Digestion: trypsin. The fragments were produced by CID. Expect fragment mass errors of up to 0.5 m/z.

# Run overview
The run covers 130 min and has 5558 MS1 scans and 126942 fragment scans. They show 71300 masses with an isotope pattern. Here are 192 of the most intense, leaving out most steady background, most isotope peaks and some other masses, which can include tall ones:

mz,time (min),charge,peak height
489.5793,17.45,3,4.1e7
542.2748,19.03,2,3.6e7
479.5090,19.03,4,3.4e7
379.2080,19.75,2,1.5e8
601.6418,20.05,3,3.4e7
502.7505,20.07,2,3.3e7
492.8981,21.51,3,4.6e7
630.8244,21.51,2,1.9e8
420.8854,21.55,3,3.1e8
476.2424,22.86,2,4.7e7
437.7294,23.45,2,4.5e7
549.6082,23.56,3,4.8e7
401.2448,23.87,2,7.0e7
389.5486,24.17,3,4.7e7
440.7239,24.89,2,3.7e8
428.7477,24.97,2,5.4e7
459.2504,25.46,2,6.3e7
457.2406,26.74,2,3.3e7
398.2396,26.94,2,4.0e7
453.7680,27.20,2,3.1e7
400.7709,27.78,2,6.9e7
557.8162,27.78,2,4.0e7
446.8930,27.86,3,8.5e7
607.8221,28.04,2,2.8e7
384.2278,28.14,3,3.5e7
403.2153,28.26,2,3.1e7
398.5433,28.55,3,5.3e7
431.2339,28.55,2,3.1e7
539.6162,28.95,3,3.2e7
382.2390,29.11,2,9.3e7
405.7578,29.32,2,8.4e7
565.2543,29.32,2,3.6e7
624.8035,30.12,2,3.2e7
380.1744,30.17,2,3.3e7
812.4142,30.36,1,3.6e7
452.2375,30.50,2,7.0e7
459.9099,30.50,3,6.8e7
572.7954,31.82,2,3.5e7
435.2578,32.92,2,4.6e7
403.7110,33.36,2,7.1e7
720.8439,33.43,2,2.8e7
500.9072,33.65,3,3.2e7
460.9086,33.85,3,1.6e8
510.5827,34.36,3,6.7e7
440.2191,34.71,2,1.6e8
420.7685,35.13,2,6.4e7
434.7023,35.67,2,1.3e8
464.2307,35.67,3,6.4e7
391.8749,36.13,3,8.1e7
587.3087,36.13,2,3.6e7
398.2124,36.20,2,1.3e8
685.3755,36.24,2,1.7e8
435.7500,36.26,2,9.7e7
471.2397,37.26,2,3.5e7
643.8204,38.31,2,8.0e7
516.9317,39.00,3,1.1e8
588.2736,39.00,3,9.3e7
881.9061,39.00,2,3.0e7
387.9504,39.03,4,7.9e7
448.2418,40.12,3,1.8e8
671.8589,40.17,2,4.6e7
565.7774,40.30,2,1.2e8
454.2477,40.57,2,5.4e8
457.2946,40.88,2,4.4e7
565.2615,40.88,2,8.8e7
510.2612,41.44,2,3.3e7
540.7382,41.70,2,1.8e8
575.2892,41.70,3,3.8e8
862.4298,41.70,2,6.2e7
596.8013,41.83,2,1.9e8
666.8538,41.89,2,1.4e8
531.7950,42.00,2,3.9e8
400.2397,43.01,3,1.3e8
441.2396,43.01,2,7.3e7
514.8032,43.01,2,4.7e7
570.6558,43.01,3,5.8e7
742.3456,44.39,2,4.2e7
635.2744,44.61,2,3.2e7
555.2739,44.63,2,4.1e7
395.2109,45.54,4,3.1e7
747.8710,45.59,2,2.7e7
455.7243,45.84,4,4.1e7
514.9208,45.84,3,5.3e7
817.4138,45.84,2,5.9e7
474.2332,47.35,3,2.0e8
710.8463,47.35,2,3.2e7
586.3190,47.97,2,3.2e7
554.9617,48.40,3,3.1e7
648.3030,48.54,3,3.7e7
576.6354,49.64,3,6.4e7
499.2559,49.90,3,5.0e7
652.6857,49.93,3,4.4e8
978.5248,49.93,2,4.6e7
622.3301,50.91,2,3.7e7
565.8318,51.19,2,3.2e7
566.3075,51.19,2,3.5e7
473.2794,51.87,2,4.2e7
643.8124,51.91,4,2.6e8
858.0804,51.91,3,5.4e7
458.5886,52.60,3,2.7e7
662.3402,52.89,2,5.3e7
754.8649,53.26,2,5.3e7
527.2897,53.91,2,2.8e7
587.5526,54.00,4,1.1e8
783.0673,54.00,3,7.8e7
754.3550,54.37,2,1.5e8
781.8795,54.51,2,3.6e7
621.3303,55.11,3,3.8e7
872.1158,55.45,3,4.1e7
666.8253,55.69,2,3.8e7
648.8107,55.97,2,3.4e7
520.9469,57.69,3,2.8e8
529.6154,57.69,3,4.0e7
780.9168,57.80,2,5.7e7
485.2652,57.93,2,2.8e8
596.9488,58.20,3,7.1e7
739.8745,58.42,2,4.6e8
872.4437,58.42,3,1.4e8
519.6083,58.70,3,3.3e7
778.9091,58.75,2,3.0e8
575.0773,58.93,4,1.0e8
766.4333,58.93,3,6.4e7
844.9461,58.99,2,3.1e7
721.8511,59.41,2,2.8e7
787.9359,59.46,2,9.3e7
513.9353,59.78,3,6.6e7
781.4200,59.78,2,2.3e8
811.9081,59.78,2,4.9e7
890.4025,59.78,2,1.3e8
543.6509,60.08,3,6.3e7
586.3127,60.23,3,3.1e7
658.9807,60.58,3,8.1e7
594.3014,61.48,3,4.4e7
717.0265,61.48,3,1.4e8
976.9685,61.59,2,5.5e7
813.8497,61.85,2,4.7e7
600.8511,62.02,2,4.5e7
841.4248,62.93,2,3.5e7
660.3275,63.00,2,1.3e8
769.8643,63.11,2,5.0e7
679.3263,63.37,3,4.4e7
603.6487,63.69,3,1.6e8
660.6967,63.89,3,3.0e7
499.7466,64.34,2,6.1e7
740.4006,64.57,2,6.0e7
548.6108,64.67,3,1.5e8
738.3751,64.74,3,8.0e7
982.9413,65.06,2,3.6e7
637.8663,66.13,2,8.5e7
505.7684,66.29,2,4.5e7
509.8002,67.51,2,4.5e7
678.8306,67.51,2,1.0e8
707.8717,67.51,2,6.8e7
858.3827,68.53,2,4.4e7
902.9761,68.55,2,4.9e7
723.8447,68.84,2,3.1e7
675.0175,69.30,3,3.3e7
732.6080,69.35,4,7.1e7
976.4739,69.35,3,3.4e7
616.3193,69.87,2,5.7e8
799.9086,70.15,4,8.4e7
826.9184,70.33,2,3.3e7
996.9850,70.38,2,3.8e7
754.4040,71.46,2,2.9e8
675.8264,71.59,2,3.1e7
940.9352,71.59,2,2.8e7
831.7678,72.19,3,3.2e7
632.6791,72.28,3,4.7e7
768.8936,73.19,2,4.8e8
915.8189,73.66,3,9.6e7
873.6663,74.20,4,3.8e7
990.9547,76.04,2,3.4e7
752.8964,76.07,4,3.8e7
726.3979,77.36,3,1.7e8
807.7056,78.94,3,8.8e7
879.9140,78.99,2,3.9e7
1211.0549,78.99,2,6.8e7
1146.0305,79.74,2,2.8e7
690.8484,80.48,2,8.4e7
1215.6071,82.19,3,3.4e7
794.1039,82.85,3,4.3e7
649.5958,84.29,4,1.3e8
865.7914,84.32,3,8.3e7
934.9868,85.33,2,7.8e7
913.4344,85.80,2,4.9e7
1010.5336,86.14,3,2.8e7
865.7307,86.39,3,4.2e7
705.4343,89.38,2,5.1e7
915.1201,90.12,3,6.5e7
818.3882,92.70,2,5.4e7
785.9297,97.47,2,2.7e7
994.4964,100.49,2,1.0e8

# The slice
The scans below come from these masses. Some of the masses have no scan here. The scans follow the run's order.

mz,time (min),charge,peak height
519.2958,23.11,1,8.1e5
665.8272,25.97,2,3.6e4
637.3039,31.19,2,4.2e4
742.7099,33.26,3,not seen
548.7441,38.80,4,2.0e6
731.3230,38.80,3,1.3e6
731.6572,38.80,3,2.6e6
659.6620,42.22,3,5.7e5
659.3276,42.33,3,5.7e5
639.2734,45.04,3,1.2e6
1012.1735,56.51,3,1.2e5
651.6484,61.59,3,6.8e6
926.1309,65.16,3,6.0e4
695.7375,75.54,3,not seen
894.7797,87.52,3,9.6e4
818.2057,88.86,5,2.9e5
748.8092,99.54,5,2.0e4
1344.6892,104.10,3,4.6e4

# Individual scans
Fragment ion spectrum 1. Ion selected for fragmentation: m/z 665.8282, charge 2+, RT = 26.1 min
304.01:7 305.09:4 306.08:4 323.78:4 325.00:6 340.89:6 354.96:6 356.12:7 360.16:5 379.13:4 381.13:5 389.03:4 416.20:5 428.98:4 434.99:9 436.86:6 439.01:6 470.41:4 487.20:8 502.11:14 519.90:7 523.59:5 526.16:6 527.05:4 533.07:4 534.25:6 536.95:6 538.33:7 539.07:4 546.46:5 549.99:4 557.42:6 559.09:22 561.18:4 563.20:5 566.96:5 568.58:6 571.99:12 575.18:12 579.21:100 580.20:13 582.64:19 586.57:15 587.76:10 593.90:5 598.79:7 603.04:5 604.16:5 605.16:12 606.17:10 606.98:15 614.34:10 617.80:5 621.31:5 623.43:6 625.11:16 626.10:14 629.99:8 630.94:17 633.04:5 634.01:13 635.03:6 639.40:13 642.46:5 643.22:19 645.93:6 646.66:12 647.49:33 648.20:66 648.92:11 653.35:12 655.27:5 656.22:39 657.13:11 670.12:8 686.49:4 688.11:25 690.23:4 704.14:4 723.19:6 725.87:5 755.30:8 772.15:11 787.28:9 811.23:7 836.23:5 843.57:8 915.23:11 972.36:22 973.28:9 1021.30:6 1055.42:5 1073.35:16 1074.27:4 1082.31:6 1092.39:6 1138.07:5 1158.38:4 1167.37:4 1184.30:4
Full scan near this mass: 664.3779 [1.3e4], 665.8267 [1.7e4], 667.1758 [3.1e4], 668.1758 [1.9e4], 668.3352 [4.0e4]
Peptide: GTVTGQVQ(+0.98)GPEEK
Confidence: 99%
Fragment ions: 416.20 [b5]; 502.11 [y4]; 526.16 [b6-H2O]; 559.09 [y5]; 586.57 [y11++]; 625.11 [b7-H2O]; 643.22 [b7]; 670.12 [y6-H2O]; 688.11 [y6]; 755.30 [b8-NH3]; 772.15 [b8]; 787.28 [y7]; 811.23 [b9-H2O]; 915.23 [y8]; 972.36 [y9]; 973.28 [y9 isotope]; 1073.35 [y10]; 1074.27 [y10 isotope]; 1167.37 [b12-NH3]

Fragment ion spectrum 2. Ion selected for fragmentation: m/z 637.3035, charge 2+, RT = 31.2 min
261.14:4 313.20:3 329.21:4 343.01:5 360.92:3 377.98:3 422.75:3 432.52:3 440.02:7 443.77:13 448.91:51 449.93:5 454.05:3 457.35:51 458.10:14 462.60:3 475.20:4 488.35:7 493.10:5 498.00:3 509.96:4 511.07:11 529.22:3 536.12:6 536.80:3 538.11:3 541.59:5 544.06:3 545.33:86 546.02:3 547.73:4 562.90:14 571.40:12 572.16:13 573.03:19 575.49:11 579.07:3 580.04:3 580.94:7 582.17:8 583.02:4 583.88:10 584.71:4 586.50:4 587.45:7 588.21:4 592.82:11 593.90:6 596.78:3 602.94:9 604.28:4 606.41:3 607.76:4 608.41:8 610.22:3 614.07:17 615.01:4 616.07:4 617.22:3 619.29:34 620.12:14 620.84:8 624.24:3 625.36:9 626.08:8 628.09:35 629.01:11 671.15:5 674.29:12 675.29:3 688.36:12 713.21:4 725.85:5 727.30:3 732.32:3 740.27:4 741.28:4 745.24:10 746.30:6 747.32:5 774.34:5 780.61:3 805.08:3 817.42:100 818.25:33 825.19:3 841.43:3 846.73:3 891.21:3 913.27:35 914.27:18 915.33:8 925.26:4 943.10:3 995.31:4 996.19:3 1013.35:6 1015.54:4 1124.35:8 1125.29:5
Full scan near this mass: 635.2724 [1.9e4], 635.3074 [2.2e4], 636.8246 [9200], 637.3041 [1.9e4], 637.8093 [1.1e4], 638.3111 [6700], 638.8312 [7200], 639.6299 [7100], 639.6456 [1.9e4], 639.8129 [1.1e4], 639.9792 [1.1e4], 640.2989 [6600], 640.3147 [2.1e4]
Peptide: ESGSPAAADRAEL
Confidence: 99%
Fragment ions: 261.14 [y2]; 343.01 [b4-H2O]; 360.92 [b4]; 440.02 [b5-H2O]; 457.35 [y9++]; 511.07 [b6-H2O]; 572.16 [a7 or b12++]; 573.03 [y12++]; 582.17 [b7-H2O]; 602.94 [y5]; 628.09 [p-H2O++]; 671.15 [b8]; 674.29 [y6]; 675.29 [y6 isotope]; 727.30 [y7-H2O]; 745.24 [y7]; 746.30 [y7 isotope]; 913.27 [y9]; 914.27 [y9 isotope]; 925.26 [b10-NH3]; 995.31 [b11-H2O]; 996.19 [b11-H2O isotope]; 1013.35 [b11]; 1124.35 [b12-H2O]

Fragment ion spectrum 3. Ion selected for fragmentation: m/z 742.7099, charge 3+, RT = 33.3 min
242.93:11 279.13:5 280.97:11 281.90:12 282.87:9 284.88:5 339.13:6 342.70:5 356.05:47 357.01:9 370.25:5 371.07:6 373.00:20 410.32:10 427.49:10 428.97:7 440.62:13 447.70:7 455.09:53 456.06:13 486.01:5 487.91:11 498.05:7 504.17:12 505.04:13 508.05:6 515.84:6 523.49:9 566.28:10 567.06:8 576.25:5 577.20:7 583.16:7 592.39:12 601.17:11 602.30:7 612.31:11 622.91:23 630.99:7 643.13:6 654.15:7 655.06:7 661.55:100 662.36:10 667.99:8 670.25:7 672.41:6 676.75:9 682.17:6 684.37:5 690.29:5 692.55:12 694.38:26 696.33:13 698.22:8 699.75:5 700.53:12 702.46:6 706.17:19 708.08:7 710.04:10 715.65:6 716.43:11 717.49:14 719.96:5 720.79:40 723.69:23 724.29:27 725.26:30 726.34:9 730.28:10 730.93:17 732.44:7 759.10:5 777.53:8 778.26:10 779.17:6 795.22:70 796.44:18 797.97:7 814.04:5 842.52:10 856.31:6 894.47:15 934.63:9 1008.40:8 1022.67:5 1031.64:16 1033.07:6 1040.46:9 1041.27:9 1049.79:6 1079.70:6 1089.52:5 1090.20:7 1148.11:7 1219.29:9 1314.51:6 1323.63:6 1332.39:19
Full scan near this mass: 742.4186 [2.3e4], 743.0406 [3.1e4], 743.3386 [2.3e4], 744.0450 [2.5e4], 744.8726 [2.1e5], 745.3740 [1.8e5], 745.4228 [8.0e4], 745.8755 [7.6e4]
Peptide: EDDRGVSQSSSALVPRPSPNK
Confidence: 99%
Fragment ions: 242.93 [y2-H2O]; 498.05 [b4-H2O]; 504.17 [y9++]; 583.16 [y11++]; 601.17 [b12-H2O++]; 654.15 [b6-H2O]; 661.55 [y19+++]; 670.25 [y13++]; 698.22 [y6]; 716.43 [b14++]; 725.26 [y14-H2O++]; 759.10 [b7]; 778.26 [y7-NH3 or y15++]; 795.22 [y7]; 894.47 [y8]; 1219.29 [b12]; 1332.39 [b13]

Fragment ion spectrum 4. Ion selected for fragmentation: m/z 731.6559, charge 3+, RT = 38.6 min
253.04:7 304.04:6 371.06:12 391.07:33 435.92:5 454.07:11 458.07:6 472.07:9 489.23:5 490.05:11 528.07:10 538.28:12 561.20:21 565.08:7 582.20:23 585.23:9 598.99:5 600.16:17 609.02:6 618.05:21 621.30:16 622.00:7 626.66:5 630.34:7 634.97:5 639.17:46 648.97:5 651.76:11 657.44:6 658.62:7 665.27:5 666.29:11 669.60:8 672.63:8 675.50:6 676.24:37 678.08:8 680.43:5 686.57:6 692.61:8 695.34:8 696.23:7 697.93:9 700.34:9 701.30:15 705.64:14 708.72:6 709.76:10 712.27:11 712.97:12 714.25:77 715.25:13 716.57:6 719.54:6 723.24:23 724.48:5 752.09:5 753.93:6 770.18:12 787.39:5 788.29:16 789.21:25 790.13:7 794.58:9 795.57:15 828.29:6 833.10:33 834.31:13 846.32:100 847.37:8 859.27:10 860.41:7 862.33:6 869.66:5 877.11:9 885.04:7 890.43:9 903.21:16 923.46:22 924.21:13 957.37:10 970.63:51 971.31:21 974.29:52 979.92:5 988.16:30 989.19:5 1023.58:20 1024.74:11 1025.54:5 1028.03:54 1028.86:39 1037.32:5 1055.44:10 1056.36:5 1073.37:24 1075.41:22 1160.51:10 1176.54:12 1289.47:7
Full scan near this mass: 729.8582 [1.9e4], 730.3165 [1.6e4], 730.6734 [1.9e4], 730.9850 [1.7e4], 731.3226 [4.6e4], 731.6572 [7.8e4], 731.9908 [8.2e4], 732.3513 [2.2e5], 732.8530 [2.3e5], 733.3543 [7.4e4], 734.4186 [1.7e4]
Peptide: HDC(+57.02)DLLREQYEEEQEAK at M+1
Confidence: 85%
Fragment ions: 253.04 [b2]; 528.07 [b4]; 666.29 [b10++]; 833.10 [y13++]; 859.27 [b13++]; 862.33 [y7]; 890.43 [y14++]; 923.46 [b14++]; 970.63 [y15++]; 988.16 [b15++]; 1023.58 [b16++]; 1028.03 [y16++]

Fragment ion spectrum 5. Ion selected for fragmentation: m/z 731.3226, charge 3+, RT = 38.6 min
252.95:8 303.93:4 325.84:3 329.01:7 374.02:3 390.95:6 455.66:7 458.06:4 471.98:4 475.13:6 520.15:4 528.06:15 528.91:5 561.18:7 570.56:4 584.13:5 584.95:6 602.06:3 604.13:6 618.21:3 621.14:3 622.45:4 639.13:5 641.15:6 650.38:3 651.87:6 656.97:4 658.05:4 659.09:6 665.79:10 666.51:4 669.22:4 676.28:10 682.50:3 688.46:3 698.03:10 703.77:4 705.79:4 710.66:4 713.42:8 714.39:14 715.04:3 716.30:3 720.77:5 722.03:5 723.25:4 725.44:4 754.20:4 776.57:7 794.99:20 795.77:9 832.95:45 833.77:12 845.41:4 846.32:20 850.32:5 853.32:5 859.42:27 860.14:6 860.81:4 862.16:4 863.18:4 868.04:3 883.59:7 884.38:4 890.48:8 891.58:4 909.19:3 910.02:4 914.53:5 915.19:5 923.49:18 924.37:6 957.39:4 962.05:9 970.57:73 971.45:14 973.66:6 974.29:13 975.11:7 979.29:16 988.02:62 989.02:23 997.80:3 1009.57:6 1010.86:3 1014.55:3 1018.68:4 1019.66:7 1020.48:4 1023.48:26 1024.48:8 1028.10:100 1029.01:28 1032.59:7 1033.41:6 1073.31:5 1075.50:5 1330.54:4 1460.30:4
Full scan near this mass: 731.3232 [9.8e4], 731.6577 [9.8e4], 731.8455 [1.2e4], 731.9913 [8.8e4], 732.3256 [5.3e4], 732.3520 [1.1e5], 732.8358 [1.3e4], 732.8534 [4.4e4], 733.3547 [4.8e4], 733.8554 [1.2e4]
Peptide: HDC(+57.02)DLLREQYEEEQEAK
Confidence: 99%
Fragment ions: 252.95 [b2]; 475.13 [y4]; 528.06 [b4]; 528.91 [b4 isotope]; 641.15 [b5]; 665.79 [b10++]; 754.20 [b6]; 776.57 [y12++]; 794.99 [b12++]; 832.95 [y13++]; 859.42 [b13++]; 890.48 [y14++]; 923.49 [b14++]; 970.57 [y15++]; 979.29 [b15-H2O++ or b15-NH3++]; 988.02 [b15++]; 1023.48 [b16++]; 1028.10 [y16++]; 1330.54 [b10]

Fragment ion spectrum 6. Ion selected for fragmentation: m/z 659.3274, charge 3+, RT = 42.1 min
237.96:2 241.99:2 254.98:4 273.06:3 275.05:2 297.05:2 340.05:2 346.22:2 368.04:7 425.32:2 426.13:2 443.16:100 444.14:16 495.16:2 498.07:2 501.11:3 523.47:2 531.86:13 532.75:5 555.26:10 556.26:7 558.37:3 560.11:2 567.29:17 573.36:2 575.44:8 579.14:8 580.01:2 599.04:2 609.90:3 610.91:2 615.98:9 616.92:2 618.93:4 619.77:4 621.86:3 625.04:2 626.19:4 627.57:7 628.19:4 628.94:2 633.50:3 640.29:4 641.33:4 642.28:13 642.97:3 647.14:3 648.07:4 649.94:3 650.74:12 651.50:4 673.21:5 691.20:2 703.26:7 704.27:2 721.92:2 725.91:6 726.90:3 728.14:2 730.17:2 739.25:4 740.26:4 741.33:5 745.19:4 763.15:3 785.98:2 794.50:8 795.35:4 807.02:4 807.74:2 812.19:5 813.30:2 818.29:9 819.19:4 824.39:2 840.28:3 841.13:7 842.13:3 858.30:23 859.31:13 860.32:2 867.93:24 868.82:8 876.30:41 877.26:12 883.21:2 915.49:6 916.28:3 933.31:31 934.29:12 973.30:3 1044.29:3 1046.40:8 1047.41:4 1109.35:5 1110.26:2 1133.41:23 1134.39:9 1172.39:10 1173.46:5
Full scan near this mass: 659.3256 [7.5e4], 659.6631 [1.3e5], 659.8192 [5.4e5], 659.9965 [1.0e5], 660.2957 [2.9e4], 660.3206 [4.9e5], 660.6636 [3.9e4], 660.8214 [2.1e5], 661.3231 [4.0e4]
Peptide: LQFHNVKPEC(+57.02)LDAYNK
Confidence: 99%
Fragment ions: 495.16 [y4]; 555.26 [y9++]; 579.14 [y14+++]; 640.29 [b5]; 725.91 [y12++]; 739.25 [b6]; 794.50 [y13++]; 858.30 [b14++]; 867.93 [y14++]; 1109.35 [y9]; 1110.26 [y9 isotope]

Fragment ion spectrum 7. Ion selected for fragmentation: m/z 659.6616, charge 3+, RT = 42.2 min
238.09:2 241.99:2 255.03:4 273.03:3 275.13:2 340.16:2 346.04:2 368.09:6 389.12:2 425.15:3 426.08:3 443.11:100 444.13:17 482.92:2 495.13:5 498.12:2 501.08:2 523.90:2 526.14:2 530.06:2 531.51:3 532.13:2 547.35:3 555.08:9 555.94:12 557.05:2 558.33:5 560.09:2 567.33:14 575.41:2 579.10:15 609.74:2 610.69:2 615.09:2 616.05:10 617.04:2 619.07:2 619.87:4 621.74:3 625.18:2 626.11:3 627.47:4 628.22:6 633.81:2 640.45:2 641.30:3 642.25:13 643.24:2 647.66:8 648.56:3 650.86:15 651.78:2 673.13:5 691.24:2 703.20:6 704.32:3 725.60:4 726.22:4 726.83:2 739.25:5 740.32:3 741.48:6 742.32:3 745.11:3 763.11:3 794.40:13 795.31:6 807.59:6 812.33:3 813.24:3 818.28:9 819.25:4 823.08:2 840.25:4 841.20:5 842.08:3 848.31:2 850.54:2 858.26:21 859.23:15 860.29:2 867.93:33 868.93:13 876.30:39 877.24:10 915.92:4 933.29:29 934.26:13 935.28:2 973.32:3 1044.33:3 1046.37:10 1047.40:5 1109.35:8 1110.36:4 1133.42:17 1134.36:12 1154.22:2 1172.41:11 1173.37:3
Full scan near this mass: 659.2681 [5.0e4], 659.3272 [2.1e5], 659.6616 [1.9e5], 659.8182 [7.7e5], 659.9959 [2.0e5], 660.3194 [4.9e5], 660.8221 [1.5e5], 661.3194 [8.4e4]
Peptide: LQFHNVKPEC(+57.02)LDAYNK at M+1
Confidence: 90%
Fragment ions: 389.12 [b3]; 495.13 [y4]; 555.08 [y9++]; 579.10 [y14+++]; 627.47 [b10++]; 640.45 [b5]; 739.25 [b6]; 740.32 [b6 isotope]; 741.48 [b12++]; 794.40 [y13++]; 858.26 [b14++]; 867.93 [y14++]; 1109.35 [y9]; 1110.36 [y9 isotope]

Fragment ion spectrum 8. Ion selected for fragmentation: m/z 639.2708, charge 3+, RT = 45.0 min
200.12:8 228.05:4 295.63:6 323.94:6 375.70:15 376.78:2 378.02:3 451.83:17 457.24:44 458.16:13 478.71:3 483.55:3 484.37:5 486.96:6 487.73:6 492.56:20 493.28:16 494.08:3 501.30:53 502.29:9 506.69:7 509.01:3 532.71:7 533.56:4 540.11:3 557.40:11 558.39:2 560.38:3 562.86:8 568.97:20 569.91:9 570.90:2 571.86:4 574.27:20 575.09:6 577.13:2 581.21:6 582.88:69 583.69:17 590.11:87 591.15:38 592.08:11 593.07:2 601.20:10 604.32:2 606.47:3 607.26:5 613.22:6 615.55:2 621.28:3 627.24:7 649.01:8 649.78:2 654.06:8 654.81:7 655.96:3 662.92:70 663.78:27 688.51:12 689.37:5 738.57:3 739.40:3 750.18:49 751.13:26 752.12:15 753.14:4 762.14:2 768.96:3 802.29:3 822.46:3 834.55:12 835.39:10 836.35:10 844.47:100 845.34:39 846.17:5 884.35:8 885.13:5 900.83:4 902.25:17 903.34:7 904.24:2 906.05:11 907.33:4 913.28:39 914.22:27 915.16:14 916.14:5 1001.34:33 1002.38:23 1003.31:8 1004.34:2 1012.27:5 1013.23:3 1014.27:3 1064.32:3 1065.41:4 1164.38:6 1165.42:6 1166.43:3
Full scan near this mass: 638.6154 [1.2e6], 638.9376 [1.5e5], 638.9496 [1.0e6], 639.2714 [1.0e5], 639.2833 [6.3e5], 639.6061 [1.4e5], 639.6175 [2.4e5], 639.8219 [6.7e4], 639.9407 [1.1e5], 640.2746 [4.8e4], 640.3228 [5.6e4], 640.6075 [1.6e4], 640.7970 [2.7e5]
Peptide: FVFHN(+0.98)EQ(+0.98)VYC(+57.02)PDC(+57.02)AK
Confidence: 45%
Alternative assignments: FVFHN(+0.98)EQVYC(+57.02)PDC(+57.02)AK at M+1 35%; FVFHNEQ(+0.98)VYC(+57.02)PDC(+57.02)AK at M+1 5%
Deamidation and a 13C precursor both add about 1 Da.
Fragment ions (first sequence): 200.12 [y2-H2O]; 375.70 [y6++]; 378.02 [y3]; 457.24 [y7++]; 493.28 [y4 or b8-H2O++]; 506.69 [y8++]; 557.40 [y13+++]; 590.11 [y5]; 591.15 [y5 isotope]; 750.18 [y6]; 751.13 [y6 isotope]; 913.28 [y7]; 914.22 [y7 isotope]; 1012.27 [y8]; 1013.23 [y8 isotope]

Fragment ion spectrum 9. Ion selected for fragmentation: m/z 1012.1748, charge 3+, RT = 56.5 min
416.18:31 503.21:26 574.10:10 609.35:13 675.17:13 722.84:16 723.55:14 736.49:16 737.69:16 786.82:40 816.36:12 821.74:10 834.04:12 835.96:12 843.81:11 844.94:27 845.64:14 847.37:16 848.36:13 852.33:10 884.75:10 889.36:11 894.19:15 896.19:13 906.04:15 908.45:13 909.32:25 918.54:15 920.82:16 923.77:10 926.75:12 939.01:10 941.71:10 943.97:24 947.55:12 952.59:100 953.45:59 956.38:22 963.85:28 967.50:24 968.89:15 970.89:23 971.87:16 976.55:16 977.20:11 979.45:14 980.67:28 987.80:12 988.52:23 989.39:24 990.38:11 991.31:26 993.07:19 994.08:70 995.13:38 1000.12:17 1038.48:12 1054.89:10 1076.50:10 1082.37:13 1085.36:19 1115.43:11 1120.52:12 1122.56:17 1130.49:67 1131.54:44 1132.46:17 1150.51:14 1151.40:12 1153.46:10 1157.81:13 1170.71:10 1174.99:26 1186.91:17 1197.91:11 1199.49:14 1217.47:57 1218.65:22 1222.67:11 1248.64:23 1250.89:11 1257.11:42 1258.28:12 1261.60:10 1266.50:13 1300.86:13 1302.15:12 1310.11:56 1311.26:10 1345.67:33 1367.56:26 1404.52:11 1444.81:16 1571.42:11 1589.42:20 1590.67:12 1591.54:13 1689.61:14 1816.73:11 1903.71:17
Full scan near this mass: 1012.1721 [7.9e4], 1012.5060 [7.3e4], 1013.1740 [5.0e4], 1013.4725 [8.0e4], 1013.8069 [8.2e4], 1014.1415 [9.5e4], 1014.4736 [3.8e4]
Peptide: LSTPLQTNC(+57.02)TASESVVQSPSVATTASPATK at M+1
Confidence: 70%
Alternative assignments: LSTPLQTN(+0.98)C(+57.02)TASESVVQSPSVATTASPATK 10%
Deamidation and a 13C precursor both add about 1 Da.
Fragment ions (first sequence): 416.18 [y4]; 503.21 [y5]; 609.35 [y13++]; 675.17 [y7]; 722.84 [y15++]; 816.36 [y17++]; 835.96 [b16-H2O++]; 844.94 [b16++]; 847.37 [y9]; 952.59 [b18++]; 1120.52 [b22-H2O++]; 1130.49 [y12]; 1131.54 [y12 isotope]; 1217.47 [y13]; 1218.65 [y13 isotope]; 1257.11 [b25-H2O++]; 1261.60 [y25++]; 1310.11 [b26++]; 1345.67 [y14]; 1816.73 [b17]

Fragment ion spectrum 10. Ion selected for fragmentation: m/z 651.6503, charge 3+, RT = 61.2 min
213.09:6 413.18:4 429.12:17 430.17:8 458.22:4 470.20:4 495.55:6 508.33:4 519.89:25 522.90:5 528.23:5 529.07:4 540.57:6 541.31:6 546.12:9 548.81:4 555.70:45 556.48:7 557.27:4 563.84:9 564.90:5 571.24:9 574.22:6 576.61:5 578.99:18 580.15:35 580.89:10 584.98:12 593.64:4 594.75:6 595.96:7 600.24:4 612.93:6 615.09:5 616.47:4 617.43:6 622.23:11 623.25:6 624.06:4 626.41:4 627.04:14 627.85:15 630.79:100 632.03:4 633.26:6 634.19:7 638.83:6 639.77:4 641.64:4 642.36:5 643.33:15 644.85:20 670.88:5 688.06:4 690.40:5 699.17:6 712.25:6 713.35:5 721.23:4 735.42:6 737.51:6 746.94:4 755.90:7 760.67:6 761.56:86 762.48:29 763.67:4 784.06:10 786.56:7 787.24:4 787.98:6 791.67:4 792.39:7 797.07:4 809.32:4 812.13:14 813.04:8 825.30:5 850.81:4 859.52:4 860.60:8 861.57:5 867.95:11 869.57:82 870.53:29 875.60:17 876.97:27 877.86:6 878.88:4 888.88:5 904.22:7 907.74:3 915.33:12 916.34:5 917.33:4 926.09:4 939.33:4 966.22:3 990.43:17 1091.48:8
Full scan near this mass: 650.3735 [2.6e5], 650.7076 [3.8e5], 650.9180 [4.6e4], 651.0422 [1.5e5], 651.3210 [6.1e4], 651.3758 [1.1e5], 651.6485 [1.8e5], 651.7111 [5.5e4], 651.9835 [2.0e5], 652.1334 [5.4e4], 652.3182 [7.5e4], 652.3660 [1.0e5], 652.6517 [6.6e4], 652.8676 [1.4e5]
Peptide: HFIEQGINVCLCQSYAK
Confidence: 99%
Fragment ions: 519.89 [b9++]; 555.70 [y10-H2O++]; 571.24 [b10++]; 627.85 [b11++]; 712.25 [b6]; 915.33 [y8]; 916.34 [y8 isotope]

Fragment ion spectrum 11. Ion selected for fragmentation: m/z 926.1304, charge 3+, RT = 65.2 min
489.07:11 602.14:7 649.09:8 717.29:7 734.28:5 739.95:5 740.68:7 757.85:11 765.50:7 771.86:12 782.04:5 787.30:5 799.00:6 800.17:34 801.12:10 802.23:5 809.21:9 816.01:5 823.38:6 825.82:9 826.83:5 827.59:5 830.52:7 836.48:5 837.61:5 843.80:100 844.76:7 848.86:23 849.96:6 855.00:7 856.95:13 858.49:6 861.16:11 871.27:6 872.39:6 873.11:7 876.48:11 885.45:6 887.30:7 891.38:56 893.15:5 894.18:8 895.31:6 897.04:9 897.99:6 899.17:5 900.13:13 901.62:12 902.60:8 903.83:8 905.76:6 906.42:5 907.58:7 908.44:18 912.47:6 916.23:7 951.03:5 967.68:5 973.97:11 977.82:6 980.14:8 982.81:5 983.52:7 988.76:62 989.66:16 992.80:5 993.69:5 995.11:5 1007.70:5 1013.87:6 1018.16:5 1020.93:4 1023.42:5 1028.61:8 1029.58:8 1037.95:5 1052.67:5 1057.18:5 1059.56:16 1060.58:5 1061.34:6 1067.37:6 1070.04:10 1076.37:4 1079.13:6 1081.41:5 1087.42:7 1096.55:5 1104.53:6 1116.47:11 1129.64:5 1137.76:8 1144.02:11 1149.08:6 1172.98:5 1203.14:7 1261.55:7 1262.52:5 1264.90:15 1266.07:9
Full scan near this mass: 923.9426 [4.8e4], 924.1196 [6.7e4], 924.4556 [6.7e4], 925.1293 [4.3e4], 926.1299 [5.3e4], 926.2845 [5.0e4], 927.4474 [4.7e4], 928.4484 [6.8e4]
Peptide: unknown

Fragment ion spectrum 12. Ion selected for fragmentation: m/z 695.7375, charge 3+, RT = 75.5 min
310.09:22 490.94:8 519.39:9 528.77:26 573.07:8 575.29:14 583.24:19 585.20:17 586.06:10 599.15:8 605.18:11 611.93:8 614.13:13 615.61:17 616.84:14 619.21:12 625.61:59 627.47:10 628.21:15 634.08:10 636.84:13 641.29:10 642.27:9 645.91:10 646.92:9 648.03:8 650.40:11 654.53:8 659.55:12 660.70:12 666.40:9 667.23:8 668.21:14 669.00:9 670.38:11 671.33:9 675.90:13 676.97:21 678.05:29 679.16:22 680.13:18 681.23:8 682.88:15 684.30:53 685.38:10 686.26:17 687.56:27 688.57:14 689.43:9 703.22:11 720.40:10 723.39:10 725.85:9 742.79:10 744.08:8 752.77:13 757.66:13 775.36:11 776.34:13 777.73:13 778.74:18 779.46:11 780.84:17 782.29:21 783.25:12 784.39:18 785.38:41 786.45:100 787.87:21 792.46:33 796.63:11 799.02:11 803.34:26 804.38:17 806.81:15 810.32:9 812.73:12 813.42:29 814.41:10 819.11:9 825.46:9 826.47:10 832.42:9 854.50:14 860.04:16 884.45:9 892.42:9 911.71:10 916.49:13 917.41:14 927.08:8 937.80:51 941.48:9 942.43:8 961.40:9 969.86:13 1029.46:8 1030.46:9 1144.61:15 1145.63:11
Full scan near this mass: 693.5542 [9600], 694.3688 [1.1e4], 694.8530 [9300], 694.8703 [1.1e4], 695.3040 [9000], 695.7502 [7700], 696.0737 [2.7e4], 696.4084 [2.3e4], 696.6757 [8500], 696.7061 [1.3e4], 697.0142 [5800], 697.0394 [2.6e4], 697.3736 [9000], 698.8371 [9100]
Peptide: RELALTEKDIIDLPALFK
Confidence: 99%
Fragment ions: 528.77 [b9++]; 573.07 [y10++]; 575.29 [y5]; 583.24 [b5]; 585.20 [b10++]; 636.84 [y11++]; 684.30 [b6]; 685.38 [b6 isotope]; 785.38 [y7-H2O or a7]; 803.34 [y7]; 813.42 [b7]; 814.41 [b7 isotope]; 916.49 [y8]; 941.48 [b8]; 1029.46 [y9]; 1144.61 [y10]; 1145.63 [y10 isotope]

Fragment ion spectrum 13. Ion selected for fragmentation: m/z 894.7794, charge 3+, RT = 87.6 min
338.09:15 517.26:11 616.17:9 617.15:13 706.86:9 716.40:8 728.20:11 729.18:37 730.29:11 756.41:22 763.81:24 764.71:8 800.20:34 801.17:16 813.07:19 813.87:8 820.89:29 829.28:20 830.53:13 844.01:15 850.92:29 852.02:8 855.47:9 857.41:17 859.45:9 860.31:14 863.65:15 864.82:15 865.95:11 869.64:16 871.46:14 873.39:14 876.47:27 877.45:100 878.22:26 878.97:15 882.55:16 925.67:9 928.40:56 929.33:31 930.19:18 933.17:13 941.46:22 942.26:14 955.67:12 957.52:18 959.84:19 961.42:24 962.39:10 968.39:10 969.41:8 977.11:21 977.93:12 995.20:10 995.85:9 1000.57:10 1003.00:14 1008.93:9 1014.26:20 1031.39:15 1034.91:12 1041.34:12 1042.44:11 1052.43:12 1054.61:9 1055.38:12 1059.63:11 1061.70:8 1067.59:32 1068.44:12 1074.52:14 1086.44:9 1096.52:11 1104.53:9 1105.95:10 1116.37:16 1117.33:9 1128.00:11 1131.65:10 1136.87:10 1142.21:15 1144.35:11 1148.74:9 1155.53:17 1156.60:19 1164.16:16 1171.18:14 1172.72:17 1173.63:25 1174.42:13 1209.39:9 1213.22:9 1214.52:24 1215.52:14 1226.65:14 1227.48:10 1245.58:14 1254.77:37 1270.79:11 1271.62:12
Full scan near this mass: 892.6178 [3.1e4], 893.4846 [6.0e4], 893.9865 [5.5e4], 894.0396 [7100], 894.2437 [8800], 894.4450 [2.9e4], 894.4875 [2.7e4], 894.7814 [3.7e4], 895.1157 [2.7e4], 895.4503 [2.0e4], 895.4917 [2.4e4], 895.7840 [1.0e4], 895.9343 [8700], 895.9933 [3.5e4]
Peptide: LLN(+0.98)NGDKWEAEIAANIQADYLYR at M+1
Confidence: 90%
Fragment ions: 338.09 [y2]; 729.18 [y5]; 730.29 [y5 isotope]; 756.41 [b7]; 763.81 [b14++]; 800.20 [y6]; 801.17 [y6 isotope]; 820.89 [b15++]; 877.45 [b16++]; 928.40 [y7]; 929.33 [y7 isotope]; 941.46 [b17++]; 977.11 [b18++]; 1041.34 [y8]; 1155.53 [y9]; 1172.72 [b21++]; 1226.65 [y10]; 1227.48 [y10 isotope]; 1271.62 [b11]

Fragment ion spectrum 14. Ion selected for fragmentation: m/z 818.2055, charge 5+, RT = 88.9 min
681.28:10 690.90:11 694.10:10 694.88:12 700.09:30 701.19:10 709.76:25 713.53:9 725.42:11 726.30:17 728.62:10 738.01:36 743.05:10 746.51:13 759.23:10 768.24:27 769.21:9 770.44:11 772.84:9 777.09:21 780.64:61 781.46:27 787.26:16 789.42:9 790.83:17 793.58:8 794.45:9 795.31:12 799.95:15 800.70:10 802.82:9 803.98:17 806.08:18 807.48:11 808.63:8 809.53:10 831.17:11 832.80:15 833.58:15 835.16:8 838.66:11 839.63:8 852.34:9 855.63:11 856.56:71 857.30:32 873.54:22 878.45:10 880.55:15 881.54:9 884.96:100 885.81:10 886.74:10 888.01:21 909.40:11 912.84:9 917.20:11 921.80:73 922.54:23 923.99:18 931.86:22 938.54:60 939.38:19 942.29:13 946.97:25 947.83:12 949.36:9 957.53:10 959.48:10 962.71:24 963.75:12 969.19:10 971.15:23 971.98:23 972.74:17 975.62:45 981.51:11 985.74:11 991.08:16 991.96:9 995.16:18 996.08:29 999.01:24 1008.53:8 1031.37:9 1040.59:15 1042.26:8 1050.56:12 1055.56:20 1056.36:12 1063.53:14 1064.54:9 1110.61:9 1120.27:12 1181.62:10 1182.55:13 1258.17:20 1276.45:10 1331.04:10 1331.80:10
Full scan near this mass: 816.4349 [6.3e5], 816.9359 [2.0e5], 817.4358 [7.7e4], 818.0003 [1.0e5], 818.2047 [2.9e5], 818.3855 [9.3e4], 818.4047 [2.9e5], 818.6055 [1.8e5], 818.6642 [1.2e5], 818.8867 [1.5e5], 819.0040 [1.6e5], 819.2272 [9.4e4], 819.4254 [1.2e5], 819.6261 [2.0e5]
Peptide: GMNTFLFRPHC(+57.02)GEAGALTHLMTAFMIADDISHGLNLK
Confidence: 98%
Fragment ions: 681.28 [y6 or b11++]; 738.01 [b20+++]; 1182.55 [y11]

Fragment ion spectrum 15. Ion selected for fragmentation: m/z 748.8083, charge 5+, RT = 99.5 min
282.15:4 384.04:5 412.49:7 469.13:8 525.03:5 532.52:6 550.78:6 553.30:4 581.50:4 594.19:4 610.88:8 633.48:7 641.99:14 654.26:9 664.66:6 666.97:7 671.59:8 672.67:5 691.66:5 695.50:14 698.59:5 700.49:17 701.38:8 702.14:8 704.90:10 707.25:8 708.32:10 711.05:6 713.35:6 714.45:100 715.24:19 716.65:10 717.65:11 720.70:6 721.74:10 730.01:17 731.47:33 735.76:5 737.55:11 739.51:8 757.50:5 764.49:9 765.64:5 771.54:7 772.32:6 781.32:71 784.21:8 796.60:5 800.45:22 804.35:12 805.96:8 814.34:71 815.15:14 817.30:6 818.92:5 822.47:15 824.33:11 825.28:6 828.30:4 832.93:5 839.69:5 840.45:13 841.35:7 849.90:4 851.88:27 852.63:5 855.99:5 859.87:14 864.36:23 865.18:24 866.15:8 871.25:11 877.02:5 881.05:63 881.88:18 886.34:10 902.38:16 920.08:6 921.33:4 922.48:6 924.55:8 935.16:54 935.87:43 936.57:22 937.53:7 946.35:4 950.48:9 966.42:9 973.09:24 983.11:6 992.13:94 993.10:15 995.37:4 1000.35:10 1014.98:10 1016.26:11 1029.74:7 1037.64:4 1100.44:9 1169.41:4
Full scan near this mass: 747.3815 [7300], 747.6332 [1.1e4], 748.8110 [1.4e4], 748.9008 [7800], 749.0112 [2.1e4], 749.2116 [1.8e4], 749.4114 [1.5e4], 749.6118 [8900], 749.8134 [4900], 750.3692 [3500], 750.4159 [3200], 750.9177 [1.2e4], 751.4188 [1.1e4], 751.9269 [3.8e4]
Peptide: TALPAAELGLYSLVLSGALAYAGRGLLEASQDGAHRK
Confidence: 90%
Fragment ions: 654.26 [b7]; 695.50 [y20+++]; 714.45 [y21+++]; 781.32 [y23+++]; 814.34 [y24+++]; 824.33 [b9]; 825.28 [b9 isotope]; 864.36 [b18++]; 881.05 [y26+++]; 935.16 [y27+++]; 950.48 [y18++]; 973.09 [y28+++]; 992.13 [y29+++]; 1100.44 [b11]

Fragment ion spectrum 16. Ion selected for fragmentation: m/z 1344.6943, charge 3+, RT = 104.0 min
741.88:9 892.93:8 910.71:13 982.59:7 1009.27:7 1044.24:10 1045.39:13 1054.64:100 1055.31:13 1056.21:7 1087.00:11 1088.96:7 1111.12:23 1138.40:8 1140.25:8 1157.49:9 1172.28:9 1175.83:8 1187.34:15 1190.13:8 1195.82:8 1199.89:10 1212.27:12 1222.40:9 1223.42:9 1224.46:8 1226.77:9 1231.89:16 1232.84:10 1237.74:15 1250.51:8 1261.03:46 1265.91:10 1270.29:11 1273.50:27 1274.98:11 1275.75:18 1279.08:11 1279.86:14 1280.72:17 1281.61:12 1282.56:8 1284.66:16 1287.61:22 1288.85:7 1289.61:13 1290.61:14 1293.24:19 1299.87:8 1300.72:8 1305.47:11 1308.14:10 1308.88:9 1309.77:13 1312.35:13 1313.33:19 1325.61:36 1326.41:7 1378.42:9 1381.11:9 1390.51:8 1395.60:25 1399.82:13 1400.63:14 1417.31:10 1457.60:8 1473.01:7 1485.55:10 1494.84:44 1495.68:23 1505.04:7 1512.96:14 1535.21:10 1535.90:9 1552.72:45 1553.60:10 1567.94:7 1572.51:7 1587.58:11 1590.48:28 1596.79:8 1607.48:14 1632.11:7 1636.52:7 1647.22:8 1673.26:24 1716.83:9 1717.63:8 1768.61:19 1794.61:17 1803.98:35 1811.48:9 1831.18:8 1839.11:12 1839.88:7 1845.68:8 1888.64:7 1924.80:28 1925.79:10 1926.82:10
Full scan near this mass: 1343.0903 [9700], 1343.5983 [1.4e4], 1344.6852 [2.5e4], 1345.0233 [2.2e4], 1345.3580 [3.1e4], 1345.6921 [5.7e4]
Peptide: LQIAACSNQDPLQGTTGLIPLLGIDVWEHAYYLQYK
Confidence: 90%
Fragment ions: 1054.64 [y17++]; 1111.12 [y18++]; 1325.61 [y23++]; 1400.63 [y10]; 1494.84 [y26++]; 1552.72 [y27++]; 1596.79 [y12-H2O]; 1673.26 [y29++]; 1716.83 [y30++]; 1768.61 [y31++]; 1803.98 [y32++]; 1924.80 [b19]; 1925.79 [b19 isotope]

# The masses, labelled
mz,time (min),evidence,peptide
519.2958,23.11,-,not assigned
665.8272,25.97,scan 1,GTVTGQVQ(+0.98)GPEEK
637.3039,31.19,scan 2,ESGSPAAADRAEL
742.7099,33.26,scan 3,EDDRGVSQSSSALVPRPSPNK
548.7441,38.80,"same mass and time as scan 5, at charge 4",HDC(+57.02)DLLREQYEEEQEAK
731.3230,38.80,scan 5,HDC(+57.02)DLLREQYEEEQEAK
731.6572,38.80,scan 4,HDC(+57.02)DLLREQYEEEQEAK at M+1
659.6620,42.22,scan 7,LQFHNVKPEC(+57.02)LDAYNK at M+1
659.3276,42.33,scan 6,LQFHNVKPEC(+57.02)LDAYNK
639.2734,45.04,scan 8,FVFHN(+0.98)EQ(+0.98)VYC(+57.02)PDC(+57.02)AK (uncertain)
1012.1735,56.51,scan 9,LSTPLQTNC(+57.02)TASESVVQSPSVATTASPATK at M+1 (uncertain)
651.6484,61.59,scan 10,HFIEQGINVCLCQSYAK
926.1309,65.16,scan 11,not assigned
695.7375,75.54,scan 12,RELALTEKDIIDLPALFK
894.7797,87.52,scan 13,LLN(+0.98)NGDKWEAEIAANIQADYLYR at M+1
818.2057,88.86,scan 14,GMNTFLFRPHC(+57.02)GEAGALTHLMTAFMIADDISHGLNLK
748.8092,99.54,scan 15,TALPAAELGLYSLVLSGALAYAGRGLLEASQDGAHRK
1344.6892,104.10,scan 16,LQIAACSNQDPLQGTTGLIPLLGIDVWEHAYYLQYK